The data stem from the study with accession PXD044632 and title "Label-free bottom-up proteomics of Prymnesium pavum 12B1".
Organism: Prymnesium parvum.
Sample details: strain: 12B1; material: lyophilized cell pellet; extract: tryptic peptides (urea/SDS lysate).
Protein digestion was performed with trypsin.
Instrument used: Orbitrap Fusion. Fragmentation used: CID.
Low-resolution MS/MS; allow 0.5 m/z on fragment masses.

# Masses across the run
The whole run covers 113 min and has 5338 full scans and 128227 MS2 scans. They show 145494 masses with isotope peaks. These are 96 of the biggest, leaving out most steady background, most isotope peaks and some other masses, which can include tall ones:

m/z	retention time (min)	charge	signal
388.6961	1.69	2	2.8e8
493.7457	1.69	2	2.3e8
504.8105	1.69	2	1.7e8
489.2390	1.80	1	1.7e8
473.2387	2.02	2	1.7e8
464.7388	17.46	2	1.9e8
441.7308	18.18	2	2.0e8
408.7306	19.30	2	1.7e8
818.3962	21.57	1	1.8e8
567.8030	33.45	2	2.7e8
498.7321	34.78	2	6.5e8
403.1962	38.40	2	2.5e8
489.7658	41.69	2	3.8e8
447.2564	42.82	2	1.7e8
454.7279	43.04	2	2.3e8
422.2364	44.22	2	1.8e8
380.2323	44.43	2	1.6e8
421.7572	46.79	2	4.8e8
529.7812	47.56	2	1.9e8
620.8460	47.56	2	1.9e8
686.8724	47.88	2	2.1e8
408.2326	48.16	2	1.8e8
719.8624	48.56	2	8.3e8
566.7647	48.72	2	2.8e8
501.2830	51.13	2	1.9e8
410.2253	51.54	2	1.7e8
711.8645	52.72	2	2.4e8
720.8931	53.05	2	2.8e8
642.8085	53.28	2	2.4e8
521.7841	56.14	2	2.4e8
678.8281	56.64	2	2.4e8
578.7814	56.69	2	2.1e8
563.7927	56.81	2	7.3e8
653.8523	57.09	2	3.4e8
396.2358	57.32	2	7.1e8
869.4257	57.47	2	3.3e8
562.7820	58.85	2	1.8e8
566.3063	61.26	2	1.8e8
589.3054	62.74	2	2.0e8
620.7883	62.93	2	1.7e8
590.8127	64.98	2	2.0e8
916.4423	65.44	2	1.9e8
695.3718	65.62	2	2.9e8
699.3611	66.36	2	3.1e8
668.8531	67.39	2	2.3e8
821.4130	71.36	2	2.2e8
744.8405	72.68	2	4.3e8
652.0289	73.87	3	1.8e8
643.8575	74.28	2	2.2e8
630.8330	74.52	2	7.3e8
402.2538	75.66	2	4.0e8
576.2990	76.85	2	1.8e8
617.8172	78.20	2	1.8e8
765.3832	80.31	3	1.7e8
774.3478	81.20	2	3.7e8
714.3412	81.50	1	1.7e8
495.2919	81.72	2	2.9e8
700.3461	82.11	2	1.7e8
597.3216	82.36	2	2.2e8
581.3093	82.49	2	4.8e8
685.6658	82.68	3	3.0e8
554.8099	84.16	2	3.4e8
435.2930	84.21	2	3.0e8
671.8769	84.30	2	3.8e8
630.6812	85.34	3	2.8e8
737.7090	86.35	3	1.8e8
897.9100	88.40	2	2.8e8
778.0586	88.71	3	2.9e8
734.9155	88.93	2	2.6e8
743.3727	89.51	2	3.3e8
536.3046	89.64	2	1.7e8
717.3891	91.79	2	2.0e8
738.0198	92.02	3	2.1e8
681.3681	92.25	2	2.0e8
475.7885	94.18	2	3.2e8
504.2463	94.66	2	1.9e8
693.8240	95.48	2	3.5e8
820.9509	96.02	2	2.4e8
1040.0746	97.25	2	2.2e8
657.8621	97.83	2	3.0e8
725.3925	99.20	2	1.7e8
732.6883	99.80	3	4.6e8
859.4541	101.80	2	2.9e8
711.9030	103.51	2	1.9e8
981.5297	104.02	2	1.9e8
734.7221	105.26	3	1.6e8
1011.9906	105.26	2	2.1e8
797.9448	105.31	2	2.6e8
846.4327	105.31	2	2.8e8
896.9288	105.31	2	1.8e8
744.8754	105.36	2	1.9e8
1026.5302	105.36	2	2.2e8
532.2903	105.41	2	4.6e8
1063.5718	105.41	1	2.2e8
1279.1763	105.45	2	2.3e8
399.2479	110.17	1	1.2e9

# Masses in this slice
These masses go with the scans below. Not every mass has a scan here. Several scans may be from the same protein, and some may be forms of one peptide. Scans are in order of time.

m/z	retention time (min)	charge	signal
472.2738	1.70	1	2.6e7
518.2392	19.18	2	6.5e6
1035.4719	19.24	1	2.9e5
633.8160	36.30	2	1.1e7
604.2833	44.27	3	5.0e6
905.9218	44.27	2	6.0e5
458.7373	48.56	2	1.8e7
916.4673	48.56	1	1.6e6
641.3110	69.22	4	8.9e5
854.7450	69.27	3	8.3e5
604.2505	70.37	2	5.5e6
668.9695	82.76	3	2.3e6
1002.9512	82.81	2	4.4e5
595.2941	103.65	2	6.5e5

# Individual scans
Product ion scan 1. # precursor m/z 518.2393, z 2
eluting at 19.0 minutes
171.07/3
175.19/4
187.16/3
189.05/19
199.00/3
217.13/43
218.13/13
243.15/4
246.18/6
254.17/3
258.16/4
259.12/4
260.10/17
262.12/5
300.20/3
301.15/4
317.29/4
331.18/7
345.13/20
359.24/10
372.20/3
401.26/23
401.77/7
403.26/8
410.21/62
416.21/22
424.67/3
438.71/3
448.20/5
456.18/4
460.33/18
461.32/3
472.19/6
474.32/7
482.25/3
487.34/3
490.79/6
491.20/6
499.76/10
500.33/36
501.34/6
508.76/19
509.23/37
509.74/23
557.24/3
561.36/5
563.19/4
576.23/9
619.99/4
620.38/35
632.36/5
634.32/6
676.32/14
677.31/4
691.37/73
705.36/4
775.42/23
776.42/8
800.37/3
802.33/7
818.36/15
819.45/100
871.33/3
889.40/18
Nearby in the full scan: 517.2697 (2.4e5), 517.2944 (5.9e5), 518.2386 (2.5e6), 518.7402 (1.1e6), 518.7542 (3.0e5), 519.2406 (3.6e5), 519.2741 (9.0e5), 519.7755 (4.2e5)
Marked peaks: {"y7": 819.45, "y6": 691.37, "y7^2": 410.21, "b2": 217.13, "p-H2O^2": 509.23, "y5": 620.38, "y7-H2O^2": 401.26, "b4": 416.21, "b3": 345.13, "a2": 189.05, "b8": 889.40, "y4": 460.33, "b7": 818.36, "y2": 218.13, "b5": 576.23, "y3": 331.18, "b6": 705.36, "y4 iso1": 461.32, "b7-H2O": 800.37, "b8-H2O": 871.33}
Ranking:
* SEQAC(+57.02)ELAK (confidence 0.99)
Source protein: 14-3-3 domain-containing protein (AB1Y20_020595, A0AB34JYH1)

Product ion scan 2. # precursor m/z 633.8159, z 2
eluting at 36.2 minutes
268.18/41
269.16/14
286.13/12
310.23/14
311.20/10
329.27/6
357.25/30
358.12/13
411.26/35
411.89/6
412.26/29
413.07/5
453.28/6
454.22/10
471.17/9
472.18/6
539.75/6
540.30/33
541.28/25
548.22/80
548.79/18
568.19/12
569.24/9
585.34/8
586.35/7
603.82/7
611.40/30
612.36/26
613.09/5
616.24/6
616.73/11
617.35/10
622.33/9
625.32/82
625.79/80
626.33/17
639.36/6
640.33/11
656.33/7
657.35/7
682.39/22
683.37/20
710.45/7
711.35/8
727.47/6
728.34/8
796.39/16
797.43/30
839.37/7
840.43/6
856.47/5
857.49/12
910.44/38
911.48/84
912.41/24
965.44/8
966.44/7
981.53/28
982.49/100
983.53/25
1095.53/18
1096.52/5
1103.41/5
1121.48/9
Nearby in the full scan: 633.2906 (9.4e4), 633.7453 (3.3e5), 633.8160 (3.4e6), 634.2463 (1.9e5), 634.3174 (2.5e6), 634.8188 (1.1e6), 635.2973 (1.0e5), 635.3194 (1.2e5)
Marked peaks: {"y10^2": 548.22, "p-NH3^2": 625.79, "b3-H2O": 268.18, "y8": 910.44, "y3": 411.26, "y4": 540.30, "y5": 611.40, "b4": 357.25, "y9": 981.53, "y6": 682.39, "y7": 796.39, "y2": 310.23, "b3": 286.13, "b5-NH3": 454.22, "b5": 471.17, "b6": 585.34, "b7": 656.33, "b8-NH3": 710.45, "b9-NH3": 839.37, "a4": 329.27, "b8": 727.47, "b7-NH3": 639.36, "b5-H2O": 453.28, "b9": 856.47}
Ranking:
* ATIANNAAETYK (confidence 0.99)
Source protein: 14-3-3 domain-containing protein (AB1Y20_020595, A0AB34JYH1)

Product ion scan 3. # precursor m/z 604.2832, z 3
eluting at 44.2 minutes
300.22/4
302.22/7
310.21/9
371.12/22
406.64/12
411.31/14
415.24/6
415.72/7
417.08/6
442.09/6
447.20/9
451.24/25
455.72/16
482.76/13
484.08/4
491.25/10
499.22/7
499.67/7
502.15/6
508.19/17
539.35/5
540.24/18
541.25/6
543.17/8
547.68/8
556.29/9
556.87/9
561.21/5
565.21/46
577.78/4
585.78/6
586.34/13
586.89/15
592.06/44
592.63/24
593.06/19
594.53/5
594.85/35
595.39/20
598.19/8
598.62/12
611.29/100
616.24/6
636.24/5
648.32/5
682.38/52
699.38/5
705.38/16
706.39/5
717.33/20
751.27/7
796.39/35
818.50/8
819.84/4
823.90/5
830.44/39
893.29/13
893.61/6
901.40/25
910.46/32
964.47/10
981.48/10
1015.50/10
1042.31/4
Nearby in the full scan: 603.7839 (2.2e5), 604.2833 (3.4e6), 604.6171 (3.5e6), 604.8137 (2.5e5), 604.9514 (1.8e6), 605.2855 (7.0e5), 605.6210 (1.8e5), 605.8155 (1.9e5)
Relative to scan 2, this peptide measures about 544.21 Da heavier. Recurring here: that scan's y2, y3, y4, y5, y6, y7, y8 and y9. Moved by the same mass, divided by the ion's charge: that scan's b3 to 830.44 (b8 here), b4 to 901.40 (b9 here), b5 to 1015.50 (b10 here), y10^2 to 819.84 (y15^2 here).
Marked peaks: {"y5": 611.29, "y6": 682.38, "b11^2": 565.21, "b12-H2O^2": 592.06, "b8": 830.44, "y7": 796.39, "y8": 910.46, "b9": 901.40, "b9^2": 451.24, "b7": 717.33, "y4": 540.24, "b10^2": 508.19, "y8^2": 455.72, "y3": 411.31, "y9^2": 491.25, "y9": 981.48, "y9-NH3": 964.47, "b10": 1015.50, "y2": 310.21, "b11-H2O^2": 556.29, "b3": 302.22, "b8^2": 415.72, "b10-H2O^2": 499.22, "b15^2": 751.27, "y4 iso1": 541.25, "b4": 417.08, "b6": 616.24, "b7-H2O": 699.38, "b13^2": 636.24, "b16-H2O^2": 823.90, "y15^2": 819.84}
Ranking:
* DGEDKATIANNAAETYK (confidence 0.99)
Source protein: 14-3-3 domain-containing protein (AB1Y20_020595, A0AB34JYH1)

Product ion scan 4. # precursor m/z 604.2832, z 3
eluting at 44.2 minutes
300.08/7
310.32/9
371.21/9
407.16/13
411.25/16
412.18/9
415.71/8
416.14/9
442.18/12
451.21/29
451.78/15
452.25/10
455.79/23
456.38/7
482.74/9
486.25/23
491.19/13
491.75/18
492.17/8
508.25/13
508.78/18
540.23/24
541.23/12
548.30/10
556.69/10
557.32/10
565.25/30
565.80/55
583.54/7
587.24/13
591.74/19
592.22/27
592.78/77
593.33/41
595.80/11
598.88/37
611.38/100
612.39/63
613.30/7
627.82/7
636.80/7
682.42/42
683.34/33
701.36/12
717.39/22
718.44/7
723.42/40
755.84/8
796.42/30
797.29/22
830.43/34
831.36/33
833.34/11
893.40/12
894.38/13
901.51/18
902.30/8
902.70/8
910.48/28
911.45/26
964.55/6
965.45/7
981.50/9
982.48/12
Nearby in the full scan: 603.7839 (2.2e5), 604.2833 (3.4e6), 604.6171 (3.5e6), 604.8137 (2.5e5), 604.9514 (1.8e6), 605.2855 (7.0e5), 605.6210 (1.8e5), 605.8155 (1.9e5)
The same precursor as scan 3 and at about the same time. The peaks in common include scan 3's y3, y4, y5, y6, y7, y8, y8^2 and y9.
Marked peaks: {"y5": 611.38, "y6": 682.42, "y5-H2O": 593.33, "b8": 830.43, "b11^2": 565.25, "y7": 796.42, "b9^2": 451.21, "y8": 910.48, "y4": 540.23, "y8^2": 455.79, "b7": 717.39, "b9": 901.51, "y3": 411.25, "b10^2": 508.25, "y9": 981.50, "y2": 310.32, "b8^2": 415.71, "b7 iso1": 718.44, "y9-NH3": 964.55}
Ranking:
* DGEDKATIANNAAETYK (confidence 0.99)
Source protein: 14-3-3 domain-containing protein (AB1Y20_020595, A0AB34JYH1)

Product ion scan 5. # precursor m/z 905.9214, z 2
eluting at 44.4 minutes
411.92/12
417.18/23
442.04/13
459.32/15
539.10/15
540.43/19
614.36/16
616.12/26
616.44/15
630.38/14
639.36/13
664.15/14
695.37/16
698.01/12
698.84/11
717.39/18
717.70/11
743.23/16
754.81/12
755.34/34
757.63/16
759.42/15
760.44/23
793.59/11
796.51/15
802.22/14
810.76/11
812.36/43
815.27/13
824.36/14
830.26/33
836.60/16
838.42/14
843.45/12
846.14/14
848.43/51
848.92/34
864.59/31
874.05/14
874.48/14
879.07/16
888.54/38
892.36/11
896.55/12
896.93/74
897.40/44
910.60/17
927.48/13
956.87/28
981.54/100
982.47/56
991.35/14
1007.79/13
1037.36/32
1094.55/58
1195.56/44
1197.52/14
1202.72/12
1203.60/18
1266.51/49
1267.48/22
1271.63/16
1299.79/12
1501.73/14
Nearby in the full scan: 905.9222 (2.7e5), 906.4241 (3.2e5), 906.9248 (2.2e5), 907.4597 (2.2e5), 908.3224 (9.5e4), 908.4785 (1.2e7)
Same neutral mass as scan 3, in a different charge state and at about the same time. Recurring here: scan 3's b4, b6, b7, b8, y4, y7, y8 and y9.
Marked peaks: {"y9": 981.54, "p-H2O^2": 896.93, "y10": 1094.55, "y9 iso1": 982.47, "y16^2": 848.43, "y12": 1266.51, "y11": 1195.56, "b8-H2O": 812.36, "y14^2": 755.34, "b8": 830.26, "b6": 616.12, "b4": 417.18, "y12 iso1": 1267.48, "y4": 540.43, "b7": 717.39, "y8": 910.60, "b13": 1271.63, "y7": 796.51, "b15": 1501.73, "y13^2": 698.01, "y8-H2O": 892.36}
Ranking:
* DGEDKATIANNAAETYK (confidence 0.99)
Source protein: 14-3-3 domain-containing protein (AB1Y20_020595, A0AB34JYH1)

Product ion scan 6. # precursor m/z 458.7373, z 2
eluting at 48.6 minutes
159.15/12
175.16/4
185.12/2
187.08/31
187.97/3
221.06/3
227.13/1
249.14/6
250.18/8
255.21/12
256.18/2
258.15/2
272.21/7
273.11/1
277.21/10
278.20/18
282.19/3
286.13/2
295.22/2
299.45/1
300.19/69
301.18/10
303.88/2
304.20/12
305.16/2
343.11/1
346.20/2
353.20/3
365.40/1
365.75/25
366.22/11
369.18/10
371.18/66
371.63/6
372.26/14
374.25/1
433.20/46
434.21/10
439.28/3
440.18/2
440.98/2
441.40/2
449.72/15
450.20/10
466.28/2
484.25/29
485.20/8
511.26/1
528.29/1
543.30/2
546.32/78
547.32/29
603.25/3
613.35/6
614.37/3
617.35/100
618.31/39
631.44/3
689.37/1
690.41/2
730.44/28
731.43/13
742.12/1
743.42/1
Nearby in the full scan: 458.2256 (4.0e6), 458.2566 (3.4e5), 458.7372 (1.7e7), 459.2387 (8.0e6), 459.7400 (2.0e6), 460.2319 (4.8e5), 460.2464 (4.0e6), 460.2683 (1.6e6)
Marked peaks: {"y5": 617.35, "y4": 546.32, "b3": 300.19, "b4": 371.18, "y3": 433.20, "y5 iso1": 618.31, "b2": 187.08, "b5": 484.25, "y4 iso1": 547.32, "y6": 730.44, "y6^2": 365.75, "p-H2O^2": 449.72, "y6 iso1": 731.43, "a2": 159.15, "y2": 304.20, "y3 iso1": 434.21, "b5 iso1": 485.20, "a3": 272.21, "b6": 613.35, "y1": 175.16, "b3-H2O": 282.19, "b4-H2O": 353.20, "b6 iso1": 614.37, "b5-H2O": 466.28}
Ranking:
* DALALEER (confidence 0.99)
Source protein: 14-3-3 domain-containing protein (AB1Y20_020595, A0AB34JYH1)

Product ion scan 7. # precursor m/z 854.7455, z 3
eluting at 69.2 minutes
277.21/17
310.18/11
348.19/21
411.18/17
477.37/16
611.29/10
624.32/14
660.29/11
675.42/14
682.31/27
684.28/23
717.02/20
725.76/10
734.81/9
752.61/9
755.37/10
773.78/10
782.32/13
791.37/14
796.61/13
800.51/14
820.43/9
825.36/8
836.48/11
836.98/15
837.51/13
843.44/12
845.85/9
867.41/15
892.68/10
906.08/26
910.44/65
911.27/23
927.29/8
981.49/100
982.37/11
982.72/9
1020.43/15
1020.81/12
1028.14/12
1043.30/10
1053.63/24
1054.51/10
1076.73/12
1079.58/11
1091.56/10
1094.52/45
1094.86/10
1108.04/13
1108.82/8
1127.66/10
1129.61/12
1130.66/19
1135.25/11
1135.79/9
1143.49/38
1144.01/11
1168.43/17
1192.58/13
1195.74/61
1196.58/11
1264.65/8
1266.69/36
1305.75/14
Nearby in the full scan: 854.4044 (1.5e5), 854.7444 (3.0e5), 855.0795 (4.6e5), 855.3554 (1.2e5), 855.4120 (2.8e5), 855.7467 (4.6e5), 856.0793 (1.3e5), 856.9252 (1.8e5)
Against scan 5, the neutral mass is about 751.39 Da heavier. Recurring here: scan 5's y8, y9, y10, y11, y12 and y14^2. Shifted by that mass: scan 5's b4 to 1168.43 (b10 here).
Marked peaks: {"y9": 981.49, "y8": 910.44, "y11": 1195.74, "y10": 1094.52, "y21^2": 1143.49, "y12": 1266.69, "y6": 682.31, "y17^2": 906.08, "b9": 1053.63, "y8 iso1": 911.27, "b12^2": 684.28, "b3": 348.19, "y3": 411.18, "b10": 1168.43, "b2": 277.21, "b4": 477.37, "b7": 867.41, "b5": 624.32, "b14^2": 791.37, "y20^2": 1108.04, "b20^2": 1076.73, "y2": 310.18, "y11 iso1": 1196.58, "y9 iso1": 982.37, "y5": 611.29, "b9 iso1": 1054.51, "y14^2": 755.37, "b13^2": 734.81}
Ranking:
* YLAEFKDGEDKATIANNAAETYK (confidence 0.99)
Source protein: 14-3-3 domain-containing protein (AB1Y20_020595, A0AB34JYH1)

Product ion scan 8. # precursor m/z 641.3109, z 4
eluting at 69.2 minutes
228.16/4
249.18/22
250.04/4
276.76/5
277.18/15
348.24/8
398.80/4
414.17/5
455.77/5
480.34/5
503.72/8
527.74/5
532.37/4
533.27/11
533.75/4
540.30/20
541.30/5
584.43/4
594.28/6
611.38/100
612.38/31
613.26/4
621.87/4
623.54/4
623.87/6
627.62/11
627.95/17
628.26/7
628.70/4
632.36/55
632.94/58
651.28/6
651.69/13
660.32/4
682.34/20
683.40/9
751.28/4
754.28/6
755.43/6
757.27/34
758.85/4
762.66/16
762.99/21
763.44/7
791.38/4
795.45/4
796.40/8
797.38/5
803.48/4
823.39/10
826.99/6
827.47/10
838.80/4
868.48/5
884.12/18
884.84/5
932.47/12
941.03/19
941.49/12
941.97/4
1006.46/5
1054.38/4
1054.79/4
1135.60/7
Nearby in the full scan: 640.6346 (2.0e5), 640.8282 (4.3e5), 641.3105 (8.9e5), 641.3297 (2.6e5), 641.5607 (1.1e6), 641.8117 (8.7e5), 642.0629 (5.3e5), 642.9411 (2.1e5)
The same neutral mass as scan 7, in a different charge state and at about the same time. The peaks in common include scan 7's b2, b3, b14^2, y5 and y6.
Marked peaks: {"y5": 611.38, "y5 iso1": 612.38, "a2": 249.18, "y21^3": 762.99, "y4": 540.30, "y6": 682.34, "b17^2": 941.03, "b16^2": 884.12, "b17^3": 627.95, "b2": 277.18, "b18^3": 651.69, "y6 iso1": 683.40, "b3": 348.24, "y7": 796.40, "b15^2": 826.99, "y5-NH3": 594.28, "y4 iso1": 541.30, "y8^2": 455.77, "y7 iso1": 797.38, "y7^2": 398.80, "b14^2": 791.38}
Ranking:
* YLAEFKDGEDKATIANNAAETYK (confidence 0.99)
Source protein: 14-3-3 domain-containing protein (AB1Y20_020595, A0AB34JYH1)

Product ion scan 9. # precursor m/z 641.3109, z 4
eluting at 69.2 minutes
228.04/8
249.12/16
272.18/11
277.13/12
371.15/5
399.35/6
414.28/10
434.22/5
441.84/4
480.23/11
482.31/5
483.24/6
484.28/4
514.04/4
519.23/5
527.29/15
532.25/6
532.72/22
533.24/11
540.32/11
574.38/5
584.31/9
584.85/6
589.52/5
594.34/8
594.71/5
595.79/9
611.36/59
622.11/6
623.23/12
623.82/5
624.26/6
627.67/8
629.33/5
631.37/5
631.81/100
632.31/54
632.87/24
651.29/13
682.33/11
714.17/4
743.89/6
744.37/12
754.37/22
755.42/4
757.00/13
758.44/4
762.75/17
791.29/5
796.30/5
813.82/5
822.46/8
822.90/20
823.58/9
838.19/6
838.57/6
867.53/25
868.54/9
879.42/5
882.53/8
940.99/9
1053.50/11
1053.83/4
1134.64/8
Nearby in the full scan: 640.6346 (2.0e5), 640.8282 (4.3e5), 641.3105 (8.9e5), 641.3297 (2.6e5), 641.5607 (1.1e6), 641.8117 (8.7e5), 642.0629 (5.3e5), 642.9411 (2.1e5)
Same precursor as scan 8 and at about the same time. Shared peaks include scan 8's b2, b17^2, b17^3, y4, y5, y6, y7 and y21^3.
Marked peaks: {"y5": 611.36, "b7": 867.53, "y21^3": 762.75, "a2": 249.12, "b9^2": 527.29, "b2": 277.13, "y6": 682.33, "b9": 1053.50, "y4": 540.32, "b17^2": 940.99, "b7 iso1": 868.54, "y21-H2O^2": 1134.64, "b17^3": 627.67, "y5-NH3": 594.34, "b10^2": 584.85, "y7": 796.30, "b7^2": 434.22}
Ranking:
* YLAEFKDGEDKATIANNAAETYK (confidence 0.90)
Source protein: 14-3-3 domain-containing protein (AB1Y20_020595, A0AB34JYH1)

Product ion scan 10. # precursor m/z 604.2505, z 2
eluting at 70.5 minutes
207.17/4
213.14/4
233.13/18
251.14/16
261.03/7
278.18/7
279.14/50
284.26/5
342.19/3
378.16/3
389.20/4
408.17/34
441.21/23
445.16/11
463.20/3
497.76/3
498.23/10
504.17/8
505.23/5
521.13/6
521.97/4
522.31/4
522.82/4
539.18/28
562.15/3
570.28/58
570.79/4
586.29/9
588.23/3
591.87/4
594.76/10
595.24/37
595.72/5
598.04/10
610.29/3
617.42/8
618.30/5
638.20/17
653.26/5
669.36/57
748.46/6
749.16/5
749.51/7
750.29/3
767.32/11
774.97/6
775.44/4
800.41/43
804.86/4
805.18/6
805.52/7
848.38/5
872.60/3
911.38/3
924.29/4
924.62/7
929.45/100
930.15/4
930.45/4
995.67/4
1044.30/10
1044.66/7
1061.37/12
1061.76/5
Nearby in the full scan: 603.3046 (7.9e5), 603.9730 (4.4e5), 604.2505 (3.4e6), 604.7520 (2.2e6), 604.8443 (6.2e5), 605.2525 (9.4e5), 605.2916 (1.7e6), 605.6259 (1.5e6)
Marked peaks: {"y7": 929.45, "y4": 570.28, "y5": 669.36, "b2": 279.14, "y6": 800.41, "p-H2O^2": 595.24, "b3": 408.17, "b4": 539.18, "y3": 441.21, "b5": 638.20, "a2": 251.14, "b8": 1061.37, "b6": 767.32, "y8 or b8-NH3": 1044.30, "y2": 278.18, "b4-H2O": 521.13, "a5": 610.29, "y7-H2O": 911.38}
Ranking:
* YDEMVEYMK (confidence 0.99)
Source protein: 14-3-3 domain-containing protein (AB1Y20_020595, A0AB34JYH1)

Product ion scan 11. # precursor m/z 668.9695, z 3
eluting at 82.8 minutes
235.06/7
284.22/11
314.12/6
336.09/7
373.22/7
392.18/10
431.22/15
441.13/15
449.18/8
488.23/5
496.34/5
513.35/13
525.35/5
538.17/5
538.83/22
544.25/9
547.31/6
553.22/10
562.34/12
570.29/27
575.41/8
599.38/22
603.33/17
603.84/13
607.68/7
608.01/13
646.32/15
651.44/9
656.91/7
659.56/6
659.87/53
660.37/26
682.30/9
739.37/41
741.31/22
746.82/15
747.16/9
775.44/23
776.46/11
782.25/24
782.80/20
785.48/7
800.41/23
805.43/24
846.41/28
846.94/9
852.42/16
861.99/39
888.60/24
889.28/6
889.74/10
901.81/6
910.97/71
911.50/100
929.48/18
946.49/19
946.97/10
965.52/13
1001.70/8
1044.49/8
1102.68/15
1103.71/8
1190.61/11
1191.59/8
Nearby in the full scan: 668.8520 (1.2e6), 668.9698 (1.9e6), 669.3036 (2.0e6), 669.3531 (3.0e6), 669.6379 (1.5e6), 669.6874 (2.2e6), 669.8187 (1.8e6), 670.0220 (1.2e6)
Against scan 10, the neutral mass is about 797.40 Da heavier. Recurring here: scan 10's y3, y4, y6 and y7.
Marked peaks: {"y14^2": 910.97, "b11-H2O^2": 659.87, "y13^2": 846.41, "y4": 570.29, "y12^2 or y6-H2O": 782.25, "y6": 800.41, "b9^2": 538.83, "y15^2": 946.49, "y7": 929.48, "b10^2": 603.33, "y11^2": 746.82, "y3": 441.13, "b5": 513.35, "y4-NH3": 553.22, "y10^2": 682.30, "y5-H2O": 651.44, "y8": 1044.49, "y14^3": 607.68, "b3": 314.12, "b5-NH3": 496.34}
Ranking:
* LAEQAERYDEMVEYMK (confidence 0.99)
Source protein: 14-3-3 domain-containing protein (AB1Y20_020595, A0AB34JYH1)

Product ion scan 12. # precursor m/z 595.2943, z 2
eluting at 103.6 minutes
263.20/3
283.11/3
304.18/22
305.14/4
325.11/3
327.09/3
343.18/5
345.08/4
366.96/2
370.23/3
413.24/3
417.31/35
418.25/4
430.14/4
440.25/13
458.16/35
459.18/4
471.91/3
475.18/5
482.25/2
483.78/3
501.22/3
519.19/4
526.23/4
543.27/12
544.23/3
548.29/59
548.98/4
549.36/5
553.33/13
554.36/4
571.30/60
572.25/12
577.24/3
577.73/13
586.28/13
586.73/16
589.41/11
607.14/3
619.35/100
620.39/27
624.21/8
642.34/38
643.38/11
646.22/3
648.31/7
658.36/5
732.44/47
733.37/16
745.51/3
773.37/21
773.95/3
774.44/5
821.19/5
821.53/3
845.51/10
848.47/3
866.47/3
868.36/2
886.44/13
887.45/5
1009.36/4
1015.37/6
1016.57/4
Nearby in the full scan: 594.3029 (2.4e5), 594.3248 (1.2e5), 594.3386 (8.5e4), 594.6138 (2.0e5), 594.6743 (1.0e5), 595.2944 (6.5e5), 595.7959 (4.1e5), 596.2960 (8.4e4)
Marked peaks: {"y5": 619.35, "b6": 571.30, "y4": 548.29, "y6": 732.44, "b7": 642.34, "b5": 458.16, "y3": 417.31, "y5 iso1": 620.39, "y2": 304.18, "b8": 773.37, "y6 iso1": 733.37, "p-H2O^2": 586.28, "b6-H2O": 553.33, "b5-H2O": 440.25, "b9": 886.44, "b6 iso1": 572.25, "a6": 543.27, "b7 iso1": 643.38, "y7": 845.51, "b9 iso1": 887.45, "b4": 345.08, "y3 iso1": 418.25, "b6-H2O iso1": 554.36, "b5 iso1": 459.18, "b4-H2O": 327.09, "b9-H2O": 868.36}
Ranking:
* GGDDLLAMIER (confidence 0.99)
Source protein: Protein kinase domain-containing protein (AB1Y20_014425, A0AB34IH55)

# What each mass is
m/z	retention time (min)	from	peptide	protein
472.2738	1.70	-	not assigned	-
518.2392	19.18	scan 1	SEQAC(+57.02)ELAK	14-3-3 domain-containing protein (A0AB34JYH1)
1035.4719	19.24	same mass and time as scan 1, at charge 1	SEQAC(+57.02)ELAK	14-3-3 domain-containing protein (A0AB34JYH1)
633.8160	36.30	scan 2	ATIANNAAETYK	14-3-3 domain-containing protein (A0AB34JYH1)
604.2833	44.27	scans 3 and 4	DGEDKATIANNAAETYK	14-3-3 domain-containing protein (A0AB34JYH1)
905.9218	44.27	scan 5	DGEDKATIANNAAETYK	14-3-3 domain-containing protein (A0AB34JYH1)
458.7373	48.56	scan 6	DALALEER	14-3-3 domain-containing protein (A0AB34JYH1)
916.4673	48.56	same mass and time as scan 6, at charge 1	DALALEER	14-3-3 domain-containing protein (A0AB34JYH1)
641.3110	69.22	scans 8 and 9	YLAEFKDGEDKATIANNAAETYK	14-3-3 domain-containing protein (A0AB34JYH1)
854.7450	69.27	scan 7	YLAEFKDGEDKATIANNAAETYK	14-3-3 domain-containing protein (A0AB34JYH1)
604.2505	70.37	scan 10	YDEMVEYMK	14-3-3 domain-containing protein (A0AB34JYH1)
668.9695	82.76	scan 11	LAEQAERYDEMVEYMK	14-3-3 domain-containing protein (A0AB34JYH1)
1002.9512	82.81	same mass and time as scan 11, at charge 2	LAEQAERYDEMVEYMK	14-3-3 domain-containing protein (A0AB34JYH1)
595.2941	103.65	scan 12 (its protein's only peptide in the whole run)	GGDDLLAMIER	Protein kinase domain-containing protein (A0AB34IH55) (rests on one peptide)

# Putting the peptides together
- Scans 1, 2, 3, 4, 5, 6, 7, 8, 9, 10 and 11: 7 peptides of 14-3-3 domain-containing protein (AB1Y20_020595, A0AB34JYH1). These scans cover residues 43-58, 65-72, 162-184 and 219-227 of its 269 residues.